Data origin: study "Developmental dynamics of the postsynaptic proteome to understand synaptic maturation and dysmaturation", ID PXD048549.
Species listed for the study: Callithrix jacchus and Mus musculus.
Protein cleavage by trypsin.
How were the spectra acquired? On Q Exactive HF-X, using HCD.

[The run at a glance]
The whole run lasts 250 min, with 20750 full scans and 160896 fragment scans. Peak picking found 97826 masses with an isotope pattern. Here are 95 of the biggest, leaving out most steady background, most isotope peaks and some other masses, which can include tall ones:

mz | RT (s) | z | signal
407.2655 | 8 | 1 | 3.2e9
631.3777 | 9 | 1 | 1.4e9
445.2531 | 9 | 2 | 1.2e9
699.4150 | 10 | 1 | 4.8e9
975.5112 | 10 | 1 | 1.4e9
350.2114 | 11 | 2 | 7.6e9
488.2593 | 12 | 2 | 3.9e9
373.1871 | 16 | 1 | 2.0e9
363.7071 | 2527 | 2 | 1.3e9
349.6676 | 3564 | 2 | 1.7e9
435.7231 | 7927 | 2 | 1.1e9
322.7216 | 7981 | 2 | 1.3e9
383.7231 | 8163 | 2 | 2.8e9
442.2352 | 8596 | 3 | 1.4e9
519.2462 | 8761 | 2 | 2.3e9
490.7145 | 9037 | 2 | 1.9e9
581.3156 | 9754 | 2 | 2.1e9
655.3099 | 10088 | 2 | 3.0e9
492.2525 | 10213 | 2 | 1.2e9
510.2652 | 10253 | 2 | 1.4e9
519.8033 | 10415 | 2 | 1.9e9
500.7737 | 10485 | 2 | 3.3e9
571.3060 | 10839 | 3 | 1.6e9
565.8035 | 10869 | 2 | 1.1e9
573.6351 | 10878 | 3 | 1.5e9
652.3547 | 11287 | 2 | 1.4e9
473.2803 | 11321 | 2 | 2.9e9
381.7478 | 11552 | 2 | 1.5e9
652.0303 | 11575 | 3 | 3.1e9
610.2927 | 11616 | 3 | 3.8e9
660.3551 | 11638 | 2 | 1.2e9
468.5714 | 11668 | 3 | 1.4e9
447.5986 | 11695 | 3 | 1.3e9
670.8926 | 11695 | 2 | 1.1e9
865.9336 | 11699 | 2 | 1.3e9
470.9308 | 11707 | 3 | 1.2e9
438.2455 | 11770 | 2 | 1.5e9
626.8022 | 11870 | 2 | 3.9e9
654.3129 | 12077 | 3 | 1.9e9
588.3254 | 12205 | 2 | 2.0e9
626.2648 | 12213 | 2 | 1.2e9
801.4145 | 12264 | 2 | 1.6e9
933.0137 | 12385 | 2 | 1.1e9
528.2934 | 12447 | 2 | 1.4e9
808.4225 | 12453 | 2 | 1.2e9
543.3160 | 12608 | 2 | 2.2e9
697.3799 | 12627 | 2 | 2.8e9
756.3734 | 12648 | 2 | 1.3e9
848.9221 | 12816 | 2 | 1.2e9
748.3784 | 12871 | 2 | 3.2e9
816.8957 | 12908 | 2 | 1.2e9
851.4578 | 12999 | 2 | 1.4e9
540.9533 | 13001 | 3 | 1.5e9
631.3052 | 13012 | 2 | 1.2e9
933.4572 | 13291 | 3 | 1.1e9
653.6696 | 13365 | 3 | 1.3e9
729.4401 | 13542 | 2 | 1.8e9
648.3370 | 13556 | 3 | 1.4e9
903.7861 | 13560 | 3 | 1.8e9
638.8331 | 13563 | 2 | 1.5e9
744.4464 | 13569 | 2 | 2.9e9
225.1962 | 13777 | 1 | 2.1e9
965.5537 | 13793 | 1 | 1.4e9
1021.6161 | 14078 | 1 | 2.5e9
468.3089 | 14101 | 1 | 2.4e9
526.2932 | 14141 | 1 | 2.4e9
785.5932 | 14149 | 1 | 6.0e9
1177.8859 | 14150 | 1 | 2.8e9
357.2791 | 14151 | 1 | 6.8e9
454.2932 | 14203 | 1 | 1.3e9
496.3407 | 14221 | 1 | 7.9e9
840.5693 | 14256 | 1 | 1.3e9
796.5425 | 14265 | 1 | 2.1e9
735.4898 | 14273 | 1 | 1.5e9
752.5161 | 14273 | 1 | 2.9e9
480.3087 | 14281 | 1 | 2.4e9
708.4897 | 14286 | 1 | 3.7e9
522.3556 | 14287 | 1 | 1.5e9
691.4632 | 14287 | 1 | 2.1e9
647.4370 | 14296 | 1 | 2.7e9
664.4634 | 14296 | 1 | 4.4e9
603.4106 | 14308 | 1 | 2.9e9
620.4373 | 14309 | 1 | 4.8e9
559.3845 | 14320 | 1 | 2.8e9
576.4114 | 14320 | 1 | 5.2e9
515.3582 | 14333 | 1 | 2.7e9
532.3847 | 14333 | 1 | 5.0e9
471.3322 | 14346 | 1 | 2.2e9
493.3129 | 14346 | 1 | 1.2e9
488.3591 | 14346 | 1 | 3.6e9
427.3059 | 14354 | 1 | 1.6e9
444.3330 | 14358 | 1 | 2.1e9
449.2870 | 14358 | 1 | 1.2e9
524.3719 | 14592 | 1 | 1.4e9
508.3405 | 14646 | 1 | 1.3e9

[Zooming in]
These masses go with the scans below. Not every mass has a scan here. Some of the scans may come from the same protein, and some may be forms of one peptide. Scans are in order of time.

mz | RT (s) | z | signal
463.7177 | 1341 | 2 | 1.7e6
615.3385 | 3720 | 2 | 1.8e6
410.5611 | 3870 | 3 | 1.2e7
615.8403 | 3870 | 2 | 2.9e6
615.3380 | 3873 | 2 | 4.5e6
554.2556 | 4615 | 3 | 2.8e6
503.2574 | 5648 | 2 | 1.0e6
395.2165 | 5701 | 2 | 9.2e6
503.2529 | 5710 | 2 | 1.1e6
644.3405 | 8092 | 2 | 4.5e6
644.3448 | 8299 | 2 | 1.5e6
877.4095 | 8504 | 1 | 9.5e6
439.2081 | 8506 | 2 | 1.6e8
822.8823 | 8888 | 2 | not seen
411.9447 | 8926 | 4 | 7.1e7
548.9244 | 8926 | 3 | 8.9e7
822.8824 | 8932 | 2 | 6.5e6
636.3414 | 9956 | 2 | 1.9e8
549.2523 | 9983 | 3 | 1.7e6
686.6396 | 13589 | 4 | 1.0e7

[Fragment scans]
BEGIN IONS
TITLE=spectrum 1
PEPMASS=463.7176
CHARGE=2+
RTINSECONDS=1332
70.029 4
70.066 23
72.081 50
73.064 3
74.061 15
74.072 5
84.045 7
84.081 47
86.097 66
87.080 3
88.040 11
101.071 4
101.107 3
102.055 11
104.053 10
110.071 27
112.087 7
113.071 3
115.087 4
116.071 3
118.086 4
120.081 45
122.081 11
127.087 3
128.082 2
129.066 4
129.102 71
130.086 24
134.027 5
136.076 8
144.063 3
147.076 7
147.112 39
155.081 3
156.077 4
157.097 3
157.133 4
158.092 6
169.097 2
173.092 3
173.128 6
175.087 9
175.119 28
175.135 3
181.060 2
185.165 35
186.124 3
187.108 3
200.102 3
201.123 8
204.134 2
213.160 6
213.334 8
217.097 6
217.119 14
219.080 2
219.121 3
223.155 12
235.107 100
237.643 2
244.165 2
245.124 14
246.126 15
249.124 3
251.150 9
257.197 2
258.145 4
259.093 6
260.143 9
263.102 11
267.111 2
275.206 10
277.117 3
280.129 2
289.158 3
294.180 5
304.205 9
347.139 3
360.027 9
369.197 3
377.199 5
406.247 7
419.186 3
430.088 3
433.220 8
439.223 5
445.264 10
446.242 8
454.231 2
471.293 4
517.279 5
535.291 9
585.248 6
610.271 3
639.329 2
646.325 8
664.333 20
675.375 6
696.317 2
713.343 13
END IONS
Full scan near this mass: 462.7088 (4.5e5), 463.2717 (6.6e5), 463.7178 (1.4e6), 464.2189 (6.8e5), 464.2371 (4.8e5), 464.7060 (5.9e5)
Peptide candidates:
1) DFEEMKK (prob. 95%)
Source protein: Cytochrome c oxidase subunit 6C (A0A8I3X4Q2)
Interpreted peaks:
235.107  a2
129.102  y1-H2O
84.081  imm K-NH3
120.081  imm F
147.112  y1
130.086  y1-NH3
664.333  y5
102.055  imm E
263.102  b2
88.040  a1
104.053  imm M
275.206  y2
535.291  y4
646.325  y5-H2O
406.247  y3
84.045  imm E-H2O
517.279  y4-H2O
101.107  imm K
257.197  y2-H2O

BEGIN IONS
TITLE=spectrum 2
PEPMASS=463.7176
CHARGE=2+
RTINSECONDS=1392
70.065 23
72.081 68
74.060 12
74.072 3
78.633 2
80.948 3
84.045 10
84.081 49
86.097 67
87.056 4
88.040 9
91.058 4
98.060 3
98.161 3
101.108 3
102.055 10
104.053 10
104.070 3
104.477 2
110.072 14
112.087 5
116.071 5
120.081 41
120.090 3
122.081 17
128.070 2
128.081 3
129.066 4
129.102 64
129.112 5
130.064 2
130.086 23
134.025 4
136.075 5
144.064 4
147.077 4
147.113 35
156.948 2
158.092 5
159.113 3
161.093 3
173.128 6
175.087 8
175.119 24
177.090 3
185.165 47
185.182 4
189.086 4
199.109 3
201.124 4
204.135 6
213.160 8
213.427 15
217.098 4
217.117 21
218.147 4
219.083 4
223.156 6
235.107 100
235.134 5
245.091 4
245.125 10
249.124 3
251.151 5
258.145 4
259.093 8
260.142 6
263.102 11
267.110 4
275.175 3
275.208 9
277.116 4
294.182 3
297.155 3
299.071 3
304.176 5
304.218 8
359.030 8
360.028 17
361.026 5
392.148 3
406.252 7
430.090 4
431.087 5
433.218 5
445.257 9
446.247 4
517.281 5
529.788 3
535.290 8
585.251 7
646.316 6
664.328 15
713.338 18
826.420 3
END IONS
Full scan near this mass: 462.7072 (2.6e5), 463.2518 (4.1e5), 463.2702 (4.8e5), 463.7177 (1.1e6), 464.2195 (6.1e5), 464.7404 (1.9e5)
Same precursor as scan 1. Shared peaks include that scan's b2, y1, y2, y3, y4 and y5.
Peptide candidates:
1) DFEEMKK (prob. 98%)
Source protein: Cytochrome c oxidase subunit 6C (A0A8I3X4Q2)
Interpreted peaks:
235.107  a2
129.102  y1-H2O
84.081  imm K-NH3
120.081  imm F
147.113  y1
130.086  y1-NH3
664.328  y5
263.102  b2
102.055  imm E
84.045  imm E-H2O
104.053  imm M
88.040  a1
275.208  y2
535.290  y4
406.252  y3
646.316  y5-H2O
517.281  y4-H2O
245.091  b2-H2O
392.148  b3
101.108  imm K

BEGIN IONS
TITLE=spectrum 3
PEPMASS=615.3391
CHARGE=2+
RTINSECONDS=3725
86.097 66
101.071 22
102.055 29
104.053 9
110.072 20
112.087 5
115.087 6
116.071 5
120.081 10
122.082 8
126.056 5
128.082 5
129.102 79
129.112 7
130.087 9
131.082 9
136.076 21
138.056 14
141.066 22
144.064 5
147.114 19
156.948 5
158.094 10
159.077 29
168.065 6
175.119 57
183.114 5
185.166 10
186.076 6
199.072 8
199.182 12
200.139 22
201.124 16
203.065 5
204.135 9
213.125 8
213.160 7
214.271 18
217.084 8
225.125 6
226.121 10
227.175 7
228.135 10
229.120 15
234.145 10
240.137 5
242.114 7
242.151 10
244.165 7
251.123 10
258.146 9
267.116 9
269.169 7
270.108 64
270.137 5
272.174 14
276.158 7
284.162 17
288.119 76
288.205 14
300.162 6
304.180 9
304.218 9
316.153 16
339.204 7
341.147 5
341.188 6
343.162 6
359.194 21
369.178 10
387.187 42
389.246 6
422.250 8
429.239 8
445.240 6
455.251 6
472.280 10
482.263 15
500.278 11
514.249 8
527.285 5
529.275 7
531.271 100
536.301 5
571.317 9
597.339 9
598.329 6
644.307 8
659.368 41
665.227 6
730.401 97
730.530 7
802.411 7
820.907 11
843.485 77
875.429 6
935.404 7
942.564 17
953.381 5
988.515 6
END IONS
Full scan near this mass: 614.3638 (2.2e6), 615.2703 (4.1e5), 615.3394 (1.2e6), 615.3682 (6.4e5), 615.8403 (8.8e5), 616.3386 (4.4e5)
Peptide candidates:
1) ASEVLAKPQMR (prob. 99%)
Source protein: Cytochrome c oxidase subunit 6C (A0A8I3X4Q2)
Interpreted peaks:
531.271  y4
730.401  y6
843.485  y7
288.119  b3
86.097  imm L/I
270.108  b3-H2O
175.119  y1
387.187  b4
659.368  y5
102.055  imm E
159.077  b2
141.066  b2-H2O
200.139  internal AK
101.071  imm Q
359.194  a4
942.564  y8
201.124  internal EV-CO
482.263  b5-H2O
229.120  internal EV
500.278  b5
185.166  internal VL-CO
226.121  internal PQ
369.178  b4-H2O
472.280  a5
158.094  y1-NH3
131.082  a2
571.317  b6
104.053  imm M
199.072  internal SE-H2O
422.250  y7++
514.249  y4-NH3
217.084  internal SE
213.160  internal VL
129.112  imm R
112.087  imm R-NH3
536.301  y9++

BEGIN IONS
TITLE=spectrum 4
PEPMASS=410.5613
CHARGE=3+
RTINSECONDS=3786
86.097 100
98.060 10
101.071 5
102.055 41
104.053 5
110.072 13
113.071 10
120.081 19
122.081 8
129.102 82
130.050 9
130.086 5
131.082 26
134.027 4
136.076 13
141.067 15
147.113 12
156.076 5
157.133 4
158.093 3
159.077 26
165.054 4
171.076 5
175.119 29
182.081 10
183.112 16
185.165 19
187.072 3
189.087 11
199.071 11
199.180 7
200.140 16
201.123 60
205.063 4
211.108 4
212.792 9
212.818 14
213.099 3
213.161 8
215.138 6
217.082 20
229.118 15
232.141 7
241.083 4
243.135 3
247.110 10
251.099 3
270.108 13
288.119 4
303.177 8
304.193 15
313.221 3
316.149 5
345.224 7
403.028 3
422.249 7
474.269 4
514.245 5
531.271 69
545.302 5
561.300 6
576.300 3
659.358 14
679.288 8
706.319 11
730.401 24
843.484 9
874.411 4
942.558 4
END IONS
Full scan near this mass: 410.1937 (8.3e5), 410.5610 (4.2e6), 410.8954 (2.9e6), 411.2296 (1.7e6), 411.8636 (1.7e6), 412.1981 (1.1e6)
Same neutral mass as scan 3, in a different charge state. Shared peaks include that scan's b3, y1, y4, y5, y6, y7, y7++ and y8.
Peptide candidates:
1) ASEVLAKPQMR (prob. 99%)
Source protein: Cytochrome c oxidase subunit 6C (A0A8I3X4Q2)
Interpreted peaks:
86.097  imm L/I
531.271  y4
102.055  imm E
175.119  y1
159.077  b2
131.082  a2
730.401  y6
141.067  b2-H2O
659.358  y5
270.108  b3-H2O
843.484  y7
422.249  y7++
316.149  internal SEV
104.053  imm M
514.245  y4-NH3
101.071  imm Q
942.558  y8
288.119  b3
158.093  y1-NH3
313.221  internal LAK

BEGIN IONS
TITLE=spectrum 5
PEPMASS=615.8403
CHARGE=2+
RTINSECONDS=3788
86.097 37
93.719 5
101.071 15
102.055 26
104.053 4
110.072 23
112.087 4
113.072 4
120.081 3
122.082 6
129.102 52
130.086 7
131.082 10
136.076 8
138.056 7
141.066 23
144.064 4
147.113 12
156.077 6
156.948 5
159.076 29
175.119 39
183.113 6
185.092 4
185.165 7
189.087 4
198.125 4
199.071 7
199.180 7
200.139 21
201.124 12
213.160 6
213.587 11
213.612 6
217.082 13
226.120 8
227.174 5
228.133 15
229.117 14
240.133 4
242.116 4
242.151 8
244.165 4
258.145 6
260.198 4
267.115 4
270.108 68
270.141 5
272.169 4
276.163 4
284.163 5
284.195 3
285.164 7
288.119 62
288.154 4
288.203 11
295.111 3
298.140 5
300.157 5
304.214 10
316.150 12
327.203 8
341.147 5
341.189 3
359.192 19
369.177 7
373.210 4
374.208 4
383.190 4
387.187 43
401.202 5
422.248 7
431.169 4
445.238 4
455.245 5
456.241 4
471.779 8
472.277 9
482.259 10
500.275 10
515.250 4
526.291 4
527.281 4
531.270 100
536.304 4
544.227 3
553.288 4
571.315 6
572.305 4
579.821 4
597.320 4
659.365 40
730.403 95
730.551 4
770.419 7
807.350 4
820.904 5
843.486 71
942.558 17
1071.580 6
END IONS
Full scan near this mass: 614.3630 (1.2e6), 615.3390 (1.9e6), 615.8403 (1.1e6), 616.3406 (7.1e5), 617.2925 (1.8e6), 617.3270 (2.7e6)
Peptide candidates:
1) ASEVLAKPQMR picked at isotope +1 (prob. 99%)
Source protein: Cytochrome c oxidase subunit 6C (A0A8I3X4Q2)
Interpreted peaks:
531.270  y4
730.403  y6
843.486  y7
270.108  b3-H2O
288.119  b3
387.187  b4
659.365  y5
175.119  y1
86.097  imm L/I
159.076  b2
102.055  imm E
141.066  b2-H2O
200.139  internal AK
359.192  a4
942.558  y8
101.071  imm Q
229.117  internal EV
217.082  internal SE
201.124  internal EV-CO
316.150  internal SEV
131.082  a2
500.275  b5
482.259  b5-H2O
472.277  a5
226.120  internal PQ
471.779  y8++
369.177  b4-H2O
422.248  y7++
185.165  internal VL-CO
199.071  internal SE-H2O
571.315  b6
213.160  internal VL
298.140  internal SEV-H2O
579.821  y10++
189.087  internal SE-CO
112.087  imm R-NH3
536.304  y9++
198.125  internal PQ-CO
104.053  imm M
284.195  internal VLA

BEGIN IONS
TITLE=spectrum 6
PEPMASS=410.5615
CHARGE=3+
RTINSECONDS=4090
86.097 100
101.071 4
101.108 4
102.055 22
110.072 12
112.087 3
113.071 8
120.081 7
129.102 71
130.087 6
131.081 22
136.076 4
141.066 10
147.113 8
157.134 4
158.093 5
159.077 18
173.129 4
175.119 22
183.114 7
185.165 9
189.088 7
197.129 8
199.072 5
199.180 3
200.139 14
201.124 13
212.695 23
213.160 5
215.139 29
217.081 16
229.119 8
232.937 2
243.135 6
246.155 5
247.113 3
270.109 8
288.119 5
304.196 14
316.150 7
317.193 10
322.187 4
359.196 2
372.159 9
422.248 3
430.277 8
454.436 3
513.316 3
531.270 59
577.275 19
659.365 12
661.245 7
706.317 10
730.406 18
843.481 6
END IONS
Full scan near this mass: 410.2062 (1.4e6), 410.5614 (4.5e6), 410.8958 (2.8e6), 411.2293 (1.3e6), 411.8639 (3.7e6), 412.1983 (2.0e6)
Same precursor as scan 4, but 5 min later. Shared peaks include that scan's b2, b3, y1, y4, y5, y6, y7 and y7++.
Peptide candidates:
1) ASEVLAKPQMR (prob. 99%)
Source protein: Cytochrome c oxidase subunit 6C (A0A8I3X4Q2)
Interpreted peaks:
86.097  imm L/I
531.270  y4
175.119  y1
102.055  imm E
131.081  a2
159.077  b2
730.406  y6
217.081  internal SE
200.139  internal AK
201.124  internal EV-CO
659.365  y5
141.066  b2-H2O
185.165  internal VL-CO
229.119  internal EV
270.109  b3-H2O
316.150  internal SEV
189.088  internal SE-CO
843.481  y7
199.072  internal SE-H2O
213.160  internal VL
158.093  y1-NH3
288.119  b3
101.071  imm Q
101.108  imm K
112.087  imm R-NH3
422.248  y7++

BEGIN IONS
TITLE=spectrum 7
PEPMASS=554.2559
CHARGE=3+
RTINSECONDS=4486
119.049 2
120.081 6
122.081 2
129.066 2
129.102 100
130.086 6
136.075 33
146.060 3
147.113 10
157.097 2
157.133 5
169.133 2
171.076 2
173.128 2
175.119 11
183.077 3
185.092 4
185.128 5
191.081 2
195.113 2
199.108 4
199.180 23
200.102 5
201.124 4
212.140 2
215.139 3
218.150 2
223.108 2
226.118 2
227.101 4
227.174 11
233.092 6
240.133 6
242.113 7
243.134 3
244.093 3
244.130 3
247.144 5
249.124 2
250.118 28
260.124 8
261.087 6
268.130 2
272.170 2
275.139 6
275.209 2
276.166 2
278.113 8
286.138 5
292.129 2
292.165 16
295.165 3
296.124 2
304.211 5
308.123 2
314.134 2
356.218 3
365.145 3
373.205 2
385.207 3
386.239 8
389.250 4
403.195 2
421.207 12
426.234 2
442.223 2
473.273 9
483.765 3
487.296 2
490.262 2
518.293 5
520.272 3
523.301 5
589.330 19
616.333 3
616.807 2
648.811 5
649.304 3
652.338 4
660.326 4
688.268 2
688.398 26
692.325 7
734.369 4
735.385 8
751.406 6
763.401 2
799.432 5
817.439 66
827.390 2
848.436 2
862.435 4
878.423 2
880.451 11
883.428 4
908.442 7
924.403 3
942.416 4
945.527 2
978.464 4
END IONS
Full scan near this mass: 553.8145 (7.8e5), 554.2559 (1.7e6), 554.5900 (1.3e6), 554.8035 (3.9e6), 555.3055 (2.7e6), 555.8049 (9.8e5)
Peptide candidates:
1) NYSPEKDFEEM(ox)KK (prob. 99%)
Source protein: Cytochrome c oxidase subunit 6C (A0A8I3X4Q2)
Interpreted peaks:
129.102  y1-H2O
136.075  imm Y
250.118  a2
147.113  y1
278.113  b2
692.325  y11++
261.087  b2-NH3
120.081  imm F
130.086  y1-NH3
648.811  y10++
660.326  y11-CH4SO++
942.416  y7
616.333  y5-CH4SO
365.145  b3
616.807  y10-CH4SO++
275.209  y2
763.401  y6-CH4SO
827.390  y6
878.423  y7-CH4SO

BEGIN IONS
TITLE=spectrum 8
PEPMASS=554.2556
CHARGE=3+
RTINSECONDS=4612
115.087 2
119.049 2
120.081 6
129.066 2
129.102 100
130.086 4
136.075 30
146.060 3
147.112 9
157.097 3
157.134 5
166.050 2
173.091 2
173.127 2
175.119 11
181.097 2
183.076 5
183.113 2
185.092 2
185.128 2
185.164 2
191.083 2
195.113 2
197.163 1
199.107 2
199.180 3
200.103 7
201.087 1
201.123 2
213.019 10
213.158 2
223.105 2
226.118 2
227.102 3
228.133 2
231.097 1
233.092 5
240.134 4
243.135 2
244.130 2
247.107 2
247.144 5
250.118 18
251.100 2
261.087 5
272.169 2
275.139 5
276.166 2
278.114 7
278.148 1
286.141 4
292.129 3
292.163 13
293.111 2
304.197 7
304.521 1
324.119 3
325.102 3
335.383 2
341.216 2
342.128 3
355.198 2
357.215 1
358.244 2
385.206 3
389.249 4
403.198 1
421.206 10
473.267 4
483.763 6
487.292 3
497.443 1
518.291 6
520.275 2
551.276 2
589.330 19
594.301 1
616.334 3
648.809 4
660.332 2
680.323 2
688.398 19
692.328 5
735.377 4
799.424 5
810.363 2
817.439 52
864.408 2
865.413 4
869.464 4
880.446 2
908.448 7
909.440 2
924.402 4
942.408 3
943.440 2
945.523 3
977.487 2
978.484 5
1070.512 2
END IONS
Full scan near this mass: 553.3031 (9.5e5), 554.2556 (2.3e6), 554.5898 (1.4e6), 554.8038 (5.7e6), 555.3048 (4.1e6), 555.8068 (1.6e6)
The same precursor as scan 7, but 2 min later. The peaks in common include scan 7's b2, y1, y7, y10++ and y11++.
Peptide candidates:
1) NYSPEKDFEEM(ox)KK (prob. 99%)
Source protein: Cytochrome c oxidase subunit 6C (A0A8I3X4Q2)
Interpreted peaks:
129.102  y1-H2O
136.075  imm Y
250.118  a2
147.112  y1
278.114  b2
120.081  imm F
261.087  b2-NH3
692.328  y11++
924.402  y7-H2O
648.809  y10++
130.086  y1-NH3
942.408  y7
1070.512  y8
810.363  y6-NH3
680.323  y5
358.244  y3-CH4SO
551.276  y4

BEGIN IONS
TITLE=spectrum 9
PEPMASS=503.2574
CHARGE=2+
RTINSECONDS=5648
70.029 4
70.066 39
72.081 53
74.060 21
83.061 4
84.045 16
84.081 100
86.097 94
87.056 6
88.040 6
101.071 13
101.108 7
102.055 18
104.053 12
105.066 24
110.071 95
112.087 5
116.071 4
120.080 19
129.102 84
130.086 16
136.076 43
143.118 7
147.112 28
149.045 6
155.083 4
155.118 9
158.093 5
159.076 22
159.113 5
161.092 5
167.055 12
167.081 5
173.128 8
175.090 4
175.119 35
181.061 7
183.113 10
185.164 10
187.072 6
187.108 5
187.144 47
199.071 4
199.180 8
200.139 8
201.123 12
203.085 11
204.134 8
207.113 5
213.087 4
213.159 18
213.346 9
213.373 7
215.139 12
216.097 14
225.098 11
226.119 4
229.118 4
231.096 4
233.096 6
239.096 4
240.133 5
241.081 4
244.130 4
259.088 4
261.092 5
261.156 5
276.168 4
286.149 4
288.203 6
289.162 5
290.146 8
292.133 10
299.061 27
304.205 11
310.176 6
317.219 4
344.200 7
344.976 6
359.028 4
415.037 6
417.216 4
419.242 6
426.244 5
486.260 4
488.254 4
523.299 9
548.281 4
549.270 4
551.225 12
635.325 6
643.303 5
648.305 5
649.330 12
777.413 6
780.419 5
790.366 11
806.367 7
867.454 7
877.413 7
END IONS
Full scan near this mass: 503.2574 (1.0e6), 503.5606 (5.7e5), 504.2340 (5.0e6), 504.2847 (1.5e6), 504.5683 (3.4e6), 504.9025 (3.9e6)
Peptide candidates:
1) KAYADFYK (prob. 90%)
Source protein: Cytochrome c oxidase subunit 6C (A0A8I3X4Q2)
Interpreted peaks:
84.081  imm K-NH3
129.102  y1-H2O
136.076  imm Y
147.112  y1
120.080  imm F
130.086  y1-NH3
183.113  b2-NH3
200.139  b2
806.367  y6
877.413  y7
101.108  a1
310.176  y2
88.040  imm D
643.303  y5
549.270  b5
417.216  b4-NH3

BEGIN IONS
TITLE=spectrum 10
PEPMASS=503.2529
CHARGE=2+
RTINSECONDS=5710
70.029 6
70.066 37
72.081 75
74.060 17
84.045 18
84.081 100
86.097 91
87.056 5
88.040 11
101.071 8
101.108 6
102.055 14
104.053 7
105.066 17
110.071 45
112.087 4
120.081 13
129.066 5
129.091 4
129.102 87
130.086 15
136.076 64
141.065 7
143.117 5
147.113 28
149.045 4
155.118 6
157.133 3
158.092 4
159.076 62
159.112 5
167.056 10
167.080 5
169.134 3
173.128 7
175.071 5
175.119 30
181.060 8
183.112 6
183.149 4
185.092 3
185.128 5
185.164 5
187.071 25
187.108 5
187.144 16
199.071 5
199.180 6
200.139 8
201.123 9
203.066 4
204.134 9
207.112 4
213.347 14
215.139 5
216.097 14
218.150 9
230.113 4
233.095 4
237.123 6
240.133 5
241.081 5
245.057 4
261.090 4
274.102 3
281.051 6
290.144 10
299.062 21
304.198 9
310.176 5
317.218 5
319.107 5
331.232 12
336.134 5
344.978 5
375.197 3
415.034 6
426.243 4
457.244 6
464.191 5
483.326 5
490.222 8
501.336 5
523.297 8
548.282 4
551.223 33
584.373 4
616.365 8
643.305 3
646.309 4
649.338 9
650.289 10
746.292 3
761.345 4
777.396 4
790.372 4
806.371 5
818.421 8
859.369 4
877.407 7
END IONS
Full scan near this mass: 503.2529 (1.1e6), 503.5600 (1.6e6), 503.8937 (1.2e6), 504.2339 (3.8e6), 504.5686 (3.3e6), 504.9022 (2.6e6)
Same precursor as scan 9. The peaks in common include scan 9's b2, y1, y2, y5, y6 and y7.
Peptide candidates:
1) KAYADFYK (prob. 90%)
Source protein: Cytochrome c oxidase subunit 6C (A0A8I3X4Q2)
Interpreted peaks:
84.081  imm K-NH3
129.102  y1-H2O
136.076  imm Y
147.113  y1
130.086  y1-NH3
120.081  imm F
88.040  imm D
200.139  b2
877.407  y7
101.108  a1
183.112  b2-NH3
457.244  y3
310.176  y2
806.371  y6
643.305  y5

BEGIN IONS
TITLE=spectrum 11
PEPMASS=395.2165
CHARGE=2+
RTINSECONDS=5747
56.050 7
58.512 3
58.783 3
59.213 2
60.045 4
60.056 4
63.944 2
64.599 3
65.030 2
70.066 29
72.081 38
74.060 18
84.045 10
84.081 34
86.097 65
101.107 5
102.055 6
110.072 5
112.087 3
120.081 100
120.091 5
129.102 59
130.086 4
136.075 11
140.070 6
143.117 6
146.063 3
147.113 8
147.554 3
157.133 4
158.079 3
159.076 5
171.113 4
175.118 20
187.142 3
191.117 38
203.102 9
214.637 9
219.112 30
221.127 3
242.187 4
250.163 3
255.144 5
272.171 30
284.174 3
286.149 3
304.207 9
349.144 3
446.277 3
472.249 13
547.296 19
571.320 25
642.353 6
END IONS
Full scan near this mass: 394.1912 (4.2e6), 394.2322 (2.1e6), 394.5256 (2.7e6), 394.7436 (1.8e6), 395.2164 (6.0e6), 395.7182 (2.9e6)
Peptide candidates:
1) FAVAEPR (prob. 95%)
Source protein: Cytochrome c oxidase subunit 6C (A0A8I3X4Q2)
Interpreted peaks:
120.081  imm F
191.117  a2
72.081  imm V
272.171  y2
219.112  b2
70.066  imm P
571.320  y5
175.118  y1
472.249  y4
84.045  imm E-H2O
642.353  y6
102.055  imm E
143.117  internal AV-CO
255.144  y2-NH3
171.113  internal AV
112.087  imm R-NH3

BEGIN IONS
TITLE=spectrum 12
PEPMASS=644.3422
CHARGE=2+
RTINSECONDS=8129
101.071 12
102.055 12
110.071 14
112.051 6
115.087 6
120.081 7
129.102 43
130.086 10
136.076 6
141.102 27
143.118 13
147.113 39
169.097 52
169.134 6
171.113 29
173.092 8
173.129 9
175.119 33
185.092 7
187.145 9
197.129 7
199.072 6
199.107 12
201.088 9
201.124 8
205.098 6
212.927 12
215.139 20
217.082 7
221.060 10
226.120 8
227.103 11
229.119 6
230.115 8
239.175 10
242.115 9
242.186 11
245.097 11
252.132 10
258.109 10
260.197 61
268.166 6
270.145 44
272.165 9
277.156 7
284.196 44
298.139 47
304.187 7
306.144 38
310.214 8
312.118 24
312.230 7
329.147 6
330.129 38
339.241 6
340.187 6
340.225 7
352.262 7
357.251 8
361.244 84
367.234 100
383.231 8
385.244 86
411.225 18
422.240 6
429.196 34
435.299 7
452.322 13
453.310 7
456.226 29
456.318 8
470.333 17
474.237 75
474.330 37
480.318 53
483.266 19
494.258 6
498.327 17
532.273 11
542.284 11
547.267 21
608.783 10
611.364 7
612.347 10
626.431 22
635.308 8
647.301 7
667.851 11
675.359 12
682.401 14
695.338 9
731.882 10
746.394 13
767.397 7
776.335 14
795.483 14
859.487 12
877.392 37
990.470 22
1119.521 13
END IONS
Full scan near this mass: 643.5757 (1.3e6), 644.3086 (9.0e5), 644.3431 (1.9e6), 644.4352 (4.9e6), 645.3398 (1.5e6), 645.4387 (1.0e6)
Peptide candidates:
1) (ac)-ASEVLAKPQM(ox)R (prob. 90%)
Source protein: Cytochrome c oxidase subunit 6C (A0A8I3X4Q2)
Interpreted peaks:
330.129  b3
429.196  b4
175.119  y1
312.118  b3-H2O
547.267  y4
483.266  y4-CH4SO
411.225  b8-NH3++
795.483  y7-CH4SO
682.401  y6-CH4SO
746.394  y6
102.055  imm E
859.487  y7
101.071  imm Q
675.359  y5
542.284  b5
201.088  b2
173.092  a2
611.364  y5-CH4SO

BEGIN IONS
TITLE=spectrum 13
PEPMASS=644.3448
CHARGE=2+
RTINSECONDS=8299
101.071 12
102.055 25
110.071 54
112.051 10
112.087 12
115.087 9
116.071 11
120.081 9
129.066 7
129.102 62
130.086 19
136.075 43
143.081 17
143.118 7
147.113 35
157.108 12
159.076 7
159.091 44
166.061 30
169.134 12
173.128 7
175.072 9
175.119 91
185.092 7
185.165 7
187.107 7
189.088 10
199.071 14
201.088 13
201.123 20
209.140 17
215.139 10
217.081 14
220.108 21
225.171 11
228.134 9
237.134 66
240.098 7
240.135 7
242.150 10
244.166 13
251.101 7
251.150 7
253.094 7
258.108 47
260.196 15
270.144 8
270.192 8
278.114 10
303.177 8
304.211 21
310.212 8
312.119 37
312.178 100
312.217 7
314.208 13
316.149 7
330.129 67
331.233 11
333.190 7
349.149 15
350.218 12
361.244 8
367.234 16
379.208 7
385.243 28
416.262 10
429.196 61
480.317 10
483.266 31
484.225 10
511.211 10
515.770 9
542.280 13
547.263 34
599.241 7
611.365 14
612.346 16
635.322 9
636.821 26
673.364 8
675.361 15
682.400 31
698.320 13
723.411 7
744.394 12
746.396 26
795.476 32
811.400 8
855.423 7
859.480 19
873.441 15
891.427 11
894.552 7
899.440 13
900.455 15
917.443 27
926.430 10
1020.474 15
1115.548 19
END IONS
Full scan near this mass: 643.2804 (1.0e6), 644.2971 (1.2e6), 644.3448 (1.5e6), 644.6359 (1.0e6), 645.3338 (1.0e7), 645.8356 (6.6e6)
The same precursor as scan 12, but 3 min later. The peaks in common include that scan's b3, b4, b5, y1, y4, y5, y6 and y7.
Peptide candidates:
1) (ac)-ASEVLAKPQM(ox)R (prob. 90%)
Source protein: Cytochrome c oxidase subunit 6C (A0A8I3X4Q2)
Interpreted peaks:
175.119  y1
330.129  b3
429.196  b4
312.119  b3-H2O
547.263  y4
795.476  y7-CH4SO
682.400  y6-CH4SO
483.266  y4-CH4SO
746.396  y6
102.055  imm E
859.480  y7
675.361  y5
611.365  y5-CH4SO
542.280  b5
201.088  b2
112.087  imm R-NH3
101.071  imm Q
157.108  y1-H2O
316.149  internal SEV
894.552  y8-CH4SO

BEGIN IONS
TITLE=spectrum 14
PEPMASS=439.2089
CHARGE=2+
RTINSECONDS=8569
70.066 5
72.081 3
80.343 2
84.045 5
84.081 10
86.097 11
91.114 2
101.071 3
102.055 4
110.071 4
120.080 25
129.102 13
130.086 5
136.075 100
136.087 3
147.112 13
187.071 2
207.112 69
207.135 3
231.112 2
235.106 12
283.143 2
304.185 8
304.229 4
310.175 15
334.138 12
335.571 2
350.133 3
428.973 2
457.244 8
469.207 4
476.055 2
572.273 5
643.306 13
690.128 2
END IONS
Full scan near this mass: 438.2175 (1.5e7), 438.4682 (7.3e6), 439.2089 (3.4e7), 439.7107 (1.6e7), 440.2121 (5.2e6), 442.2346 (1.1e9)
Against scan 10, the neutral mass is about 128.09 Da lighter. Shared peaks include that scan's y1, y2, y3 and y5.
Peptide candidates:
1) AYADFYK (prob. 99%)
Source protein: Cytochrome c oxidase subunit 6C (A0A8I3X4Q2)
Interpreted peaks:
136.075  imm Y
207.112  a2
120.080  imm F
310.175  y2
147.112  y1
643.306  y5
129.102  y1-H2O
334.138  internal ADF
235.106  b2
84.081  imm K-NH3
457.244  y3
130.086  y1-NH3
572.273  y4
350.133  internal YAD
187.071  internal AD

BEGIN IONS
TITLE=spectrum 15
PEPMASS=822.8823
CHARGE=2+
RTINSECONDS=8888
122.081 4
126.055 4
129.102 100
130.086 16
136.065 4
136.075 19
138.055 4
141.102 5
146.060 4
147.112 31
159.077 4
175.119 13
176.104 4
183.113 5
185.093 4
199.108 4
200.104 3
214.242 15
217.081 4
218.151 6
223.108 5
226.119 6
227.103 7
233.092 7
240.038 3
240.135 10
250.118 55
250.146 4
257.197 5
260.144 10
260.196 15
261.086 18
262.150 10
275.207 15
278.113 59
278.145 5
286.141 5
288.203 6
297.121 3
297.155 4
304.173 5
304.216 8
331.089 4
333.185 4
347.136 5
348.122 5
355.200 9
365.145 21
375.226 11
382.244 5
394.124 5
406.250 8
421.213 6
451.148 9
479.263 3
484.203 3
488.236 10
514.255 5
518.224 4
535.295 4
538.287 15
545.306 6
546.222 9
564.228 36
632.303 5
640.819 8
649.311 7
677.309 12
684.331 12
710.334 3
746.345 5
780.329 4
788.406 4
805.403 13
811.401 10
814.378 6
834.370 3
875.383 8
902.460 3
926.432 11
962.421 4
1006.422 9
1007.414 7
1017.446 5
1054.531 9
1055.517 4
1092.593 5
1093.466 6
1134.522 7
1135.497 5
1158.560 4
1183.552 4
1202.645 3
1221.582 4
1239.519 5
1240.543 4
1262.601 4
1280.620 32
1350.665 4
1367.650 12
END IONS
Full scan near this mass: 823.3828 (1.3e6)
Compared with scan 8, this peptide measures about 15.99 Da lighter. Shared peaks include scan 8's b2 and y1. Moved by the same mass, divided by the ion's charge: scan 8's y4 to 535.295, y7 to 926.432, y8 to 1054.531, y10++ to 640.819, y11++ to 684.331.
Peptide candidates:
1) NYSPEKDFEEMKK (prob. 99%)
Source protein: Cytochrome c oxidase subunit 6C (A0A8I3X4Q2)
Interpreted peaks:
129.102  y1-H2O
278.113  b2
250.118  a2
1280.620  y10
147.112  y1
365.145  b3
136.075  imm Y
261.086  b2-NH3
130.086  y1-NH3
275.207  y2
1367.650  y11
684.331  y11++
926.432  y7
260.144  internal MK
811.401  y6
1054.531  y8
355.200  internal PEK
640.819  y10++
406.250  y3
227.103  internal PE
1093.466  b9-NH3
814.378  precursor-NH3++
1239.519  b10
347.136  b3-H2O
632.303  y10-NH3++
257.197  y2-H2O
348.122  b3-NH3
535.295  y4
199.108  internal PE-CO
1183.552  y9
185.093  internal SP
1262.601  y10-H2O
834.370  b7

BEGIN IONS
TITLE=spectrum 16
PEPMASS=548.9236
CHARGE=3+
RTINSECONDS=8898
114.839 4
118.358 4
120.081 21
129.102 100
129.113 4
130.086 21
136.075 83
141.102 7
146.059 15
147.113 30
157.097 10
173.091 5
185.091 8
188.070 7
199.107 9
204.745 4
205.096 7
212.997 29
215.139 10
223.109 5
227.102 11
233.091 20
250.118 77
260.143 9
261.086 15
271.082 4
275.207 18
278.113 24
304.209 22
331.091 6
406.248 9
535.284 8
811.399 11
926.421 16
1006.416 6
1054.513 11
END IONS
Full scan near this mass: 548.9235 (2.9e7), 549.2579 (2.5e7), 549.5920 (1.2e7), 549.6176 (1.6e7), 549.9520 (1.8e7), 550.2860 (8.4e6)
The same neutral mass as scan 15, at another charge and at about the same time. Shared peaks include that scan's b2, y1, y2, y3, y4, y6, y7 and y8.
Peptide candidates:
1) NYSPEKDFEEMKK (prob. 99%)
Source protein: Cytochrome c oxidase subunit 6C (A0A8I3X4Q2)
Interpreted peaks:
129.102  y1-H2O
136.075  imm Y
250.118  a2
147.113  y1
278.113  b2
130.086  y1-NH3
120.081  imm F
275.207  y2
926.421  y7
261.086  b2-NH3
1054.513  y8
811.399  y6
227.102  internal PE
157.097  internal SP-CO
260.143  internal MK
199.107  internal PE-CO
406.248  y3
185.091  internal SP
535.284  y4

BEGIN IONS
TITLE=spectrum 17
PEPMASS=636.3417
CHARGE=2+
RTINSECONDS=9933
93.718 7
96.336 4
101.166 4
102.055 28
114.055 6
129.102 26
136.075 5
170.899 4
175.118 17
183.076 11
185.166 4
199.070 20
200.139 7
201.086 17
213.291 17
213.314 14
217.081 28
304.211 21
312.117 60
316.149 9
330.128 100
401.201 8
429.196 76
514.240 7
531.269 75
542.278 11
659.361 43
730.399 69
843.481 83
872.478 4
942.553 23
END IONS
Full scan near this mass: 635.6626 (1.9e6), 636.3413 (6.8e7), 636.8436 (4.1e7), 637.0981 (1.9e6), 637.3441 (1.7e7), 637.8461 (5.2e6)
Relative to scan 12, this peptide measures about 16.00 Da lighter. Shared peaks include scan 12's b2, b3, b4, b5 and y1. Moved by the same mass: that scan's y4 to 531.269, y5 to 659.361, y6 to 730.399, y7 to 843.481.
Peptide candidates:
1) (ac)-ASEVLAKPQMR (prob. 99%)
Source protein: Cytochrome c oxidase subunit 6C (A0A8I3X4Q2)
Interpreted peaks:
330.128  b3
843.481  y7
429.196  b4
531.269  y4
730.399  y6
312.117  b3-H2O
659.361  y5
217.081  internal SE
102.055  imm E
942.553  y8
199.070  internal SE-H2O
201.086  b2
175.118  y1
183.076  b2-H2O
542.278  b5
316.149  internal SEV
401.201  a4
514.240  y4-NH3
200.139  internal AK
114.055  b1

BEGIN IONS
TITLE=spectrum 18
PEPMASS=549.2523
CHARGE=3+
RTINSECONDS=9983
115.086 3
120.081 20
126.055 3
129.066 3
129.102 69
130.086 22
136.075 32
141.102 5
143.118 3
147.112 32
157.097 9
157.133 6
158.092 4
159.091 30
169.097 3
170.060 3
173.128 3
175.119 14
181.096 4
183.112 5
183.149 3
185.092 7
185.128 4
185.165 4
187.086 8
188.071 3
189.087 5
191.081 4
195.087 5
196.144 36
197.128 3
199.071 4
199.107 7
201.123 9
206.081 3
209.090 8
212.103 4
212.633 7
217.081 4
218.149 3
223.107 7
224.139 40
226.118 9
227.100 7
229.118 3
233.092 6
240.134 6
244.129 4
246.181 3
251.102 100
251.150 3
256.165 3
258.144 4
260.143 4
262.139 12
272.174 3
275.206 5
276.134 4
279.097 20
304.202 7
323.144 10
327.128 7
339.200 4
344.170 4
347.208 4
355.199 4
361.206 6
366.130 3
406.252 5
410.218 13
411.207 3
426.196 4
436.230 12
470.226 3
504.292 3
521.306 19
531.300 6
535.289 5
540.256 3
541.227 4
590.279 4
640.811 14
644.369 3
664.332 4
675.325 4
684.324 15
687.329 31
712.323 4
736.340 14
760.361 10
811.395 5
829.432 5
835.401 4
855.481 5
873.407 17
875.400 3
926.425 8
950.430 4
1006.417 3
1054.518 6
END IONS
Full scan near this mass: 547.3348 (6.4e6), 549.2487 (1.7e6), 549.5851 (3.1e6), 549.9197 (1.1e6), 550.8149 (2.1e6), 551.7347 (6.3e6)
Relative to scan 15, this peptide measures about 0.99 Da heavier. Recurring here: that scan's y1, y2, y4, y6, y7, y8, y10++ and y11++. Shifted by that mass: that scan's b2 to 279.097, b3 to 366.130.
Peptide candidates:
1) N(deam)YSPEKDFEEMKK (prob. 90%)
Source protein: Cytochrome c oxidase subunit 6C (A0A8I3X4Q2)
Interpreted peaks:
251.102  a2
129.102  y1-H2O
136.075  imm Y
147.112  y1
130.086  y1-NH3
120.081  imm F
279.097  b2
684.324  y11++
640.811  y10++
926.425  y7
1054.518  y8
275.206  y2
535.289  y4
811.395  y6
675.325  y11-H2O++
664.332  y5
355.199  internal PEK
470.226  internal PEKD
366.130  b3

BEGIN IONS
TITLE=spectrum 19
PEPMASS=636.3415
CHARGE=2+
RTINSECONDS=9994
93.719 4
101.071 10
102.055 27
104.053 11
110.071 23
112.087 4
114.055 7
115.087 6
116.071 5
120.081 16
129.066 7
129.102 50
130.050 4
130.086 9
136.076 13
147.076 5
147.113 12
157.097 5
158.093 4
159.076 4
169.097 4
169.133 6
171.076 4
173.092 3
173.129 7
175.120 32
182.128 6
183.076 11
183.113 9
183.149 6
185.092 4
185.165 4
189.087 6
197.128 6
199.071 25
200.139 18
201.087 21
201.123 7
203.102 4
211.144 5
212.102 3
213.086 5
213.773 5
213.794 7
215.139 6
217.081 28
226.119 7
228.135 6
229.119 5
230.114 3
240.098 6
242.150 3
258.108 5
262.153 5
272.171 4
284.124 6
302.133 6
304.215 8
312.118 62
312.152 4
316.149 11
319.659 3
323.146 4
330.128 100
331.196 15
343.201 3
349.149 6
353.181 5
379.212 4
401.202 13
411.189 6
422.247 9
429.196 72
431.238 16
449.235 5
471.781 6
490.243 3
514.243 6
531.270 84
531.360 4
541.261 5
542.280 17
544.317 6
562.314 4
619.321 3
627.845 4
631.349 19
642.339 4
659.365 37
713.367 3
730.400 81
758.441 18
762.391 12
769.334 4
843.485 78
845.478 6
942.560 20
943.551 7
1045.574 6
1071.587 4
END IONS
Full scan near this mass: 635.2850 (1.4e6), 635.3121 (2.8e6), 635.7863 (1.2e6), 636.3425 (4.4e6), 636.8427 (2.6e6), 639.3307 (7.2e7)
Same precursor as scan 17. The peaks in common include that scan's b4, b5, y1, y4, y5, y6, y7 and y8.
Peptide candidates:
1) (ac)-ASEVLAKPQMR (prob. 99%)
Source protein: Cytochrome c oxidase subunit 6C (A0A8I3X4Q2)
Interpreted peaks:
330.128  b3
531.270  y4
730.400  y6
843.485  y7
429.196  b4
312.118  b3-H2O
659.365  y5
175.120  y1
217.081  internal SE
102.055  imm E
199.071  internal SE-H2O
201.087  b2
942.560  y8
200.139  internal AK
542.280  b5
401.202  a4
183.076  b2-H2O
104.053  imm M
316.149  internal SEV
101.071  imm Q
422.247  y7++
201.123  internal EV-CO
226.119  internal PQ
114.055  b1
411.189  b4-H2O
471.781  y8++
302.133  a3
514.243  y4-NH3
189.087  internal SE-CO
229.119  internal EV
158.093  y1-NH3
112.087  imm R-NH3
642.339  y5-NH3
1071.587  y9
173.092  a2
713.367  y6-NH3

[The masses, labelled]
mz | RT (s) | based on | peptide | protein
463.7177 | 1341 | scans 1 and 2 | DFEEMKK | Cytochrome c oxidase subunit 6C (A0A8I3X4Q2)
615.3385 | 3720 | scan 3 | ASEVLAKPQMR | Cytochrome c oxidase subunit 6C (A0A8I3X4Q2)
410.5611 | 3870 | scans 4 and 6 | ASEVLAKPQMR | Cytochrome c oxidase subunit 6C (A0A8I3X4Q2)
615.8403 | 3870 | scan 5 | ASEVLAKPQMR picked at isotope +1 | Cytochrome c oxidase subunit 6C (A0A8I3X4Q2)
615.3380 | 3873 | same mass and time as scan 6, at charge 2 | ASEVLAKPQMR | Cytochrome c oxidase subunit 6C (A0A8I3X4Q2)
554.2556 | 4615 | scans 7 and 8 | NYSPEKDFEEM(ox)KK | Cytochrome c oxidase subunit 6C (A0A8I3X4Q2)
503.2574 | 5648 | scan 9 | KAYADFYK | Cytochrome c oxidase subunit 6C (A0A8I3X4Q2)
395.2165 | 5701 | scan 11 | FAVAEPR | Cytochrome c oxidase subunit 6C (A0A8I3X4Q2)
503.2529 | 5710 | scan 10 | KAYADFYK | Cytochrome c oxidase subunit 6C (A0A8I3X4Q2)
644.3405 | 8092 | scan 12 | (ac)-ASEVLAKPQM(ox)R | Cytochrome c oxidase subunit 6C (A0A8I3X4Q2)
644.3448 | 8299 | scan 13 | (ac)-ASEVLAKPQM(ox)R | Cytochrome c oxidase subunit 6C (A0A8I3X4Q2)
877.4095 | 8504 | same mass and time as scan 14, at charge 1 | AYADFYK | Cytochrome c oxidase subunit 6C (A0A8I3X4Q2)
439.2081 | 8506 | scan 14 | AYADFYK | Cytochrome c oxidase subunit 6C (A0A8I3X4Q2)
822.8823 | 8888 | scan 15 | NYSPEKDFEEMKK | Cytochrome c oxidase subunit 6C (A0A8I3X4Q2)
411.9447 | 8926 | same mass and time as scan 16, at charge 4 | NYSPEKDFEEMKK | Cytochrome c oxidase subunit 6C (A0A8I3X4Q2)
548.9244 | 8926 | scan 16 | NYSPEKDFEEMKK | Cytochrome c oxidase subunit 6C (A0A8I3X4Q2)
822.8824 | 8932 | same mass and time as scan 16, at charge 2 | NYSPEKDFEEMKK | Cytochrome c oxidase subunit 6C (A0A8I3X4Q2)
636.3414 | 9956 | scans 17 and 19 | (ac)-ASEVLAKPQMR | Cytochrome c oxidase subunit 6C (A0A8I3X4Q2)
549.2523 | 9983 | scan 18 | N(deam)YSPEKDFEEMKK | Cytochrome c oxidase subunit 6C (A0A8I3X4Q2)
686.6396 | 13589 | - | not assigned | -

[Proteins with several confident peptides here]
- Scans 1, 2, 3, 4, 5, 6, 7, 8, 9, 10, 11, 12, 13, 14, 15, 16, 17, 18 and 19: 6 peptides of Cytochrome c oxidase subunit 6C (A0A8I3X4Q2). These scans cover residues 118-128, 155-161 and 163-183 of its 191 residues.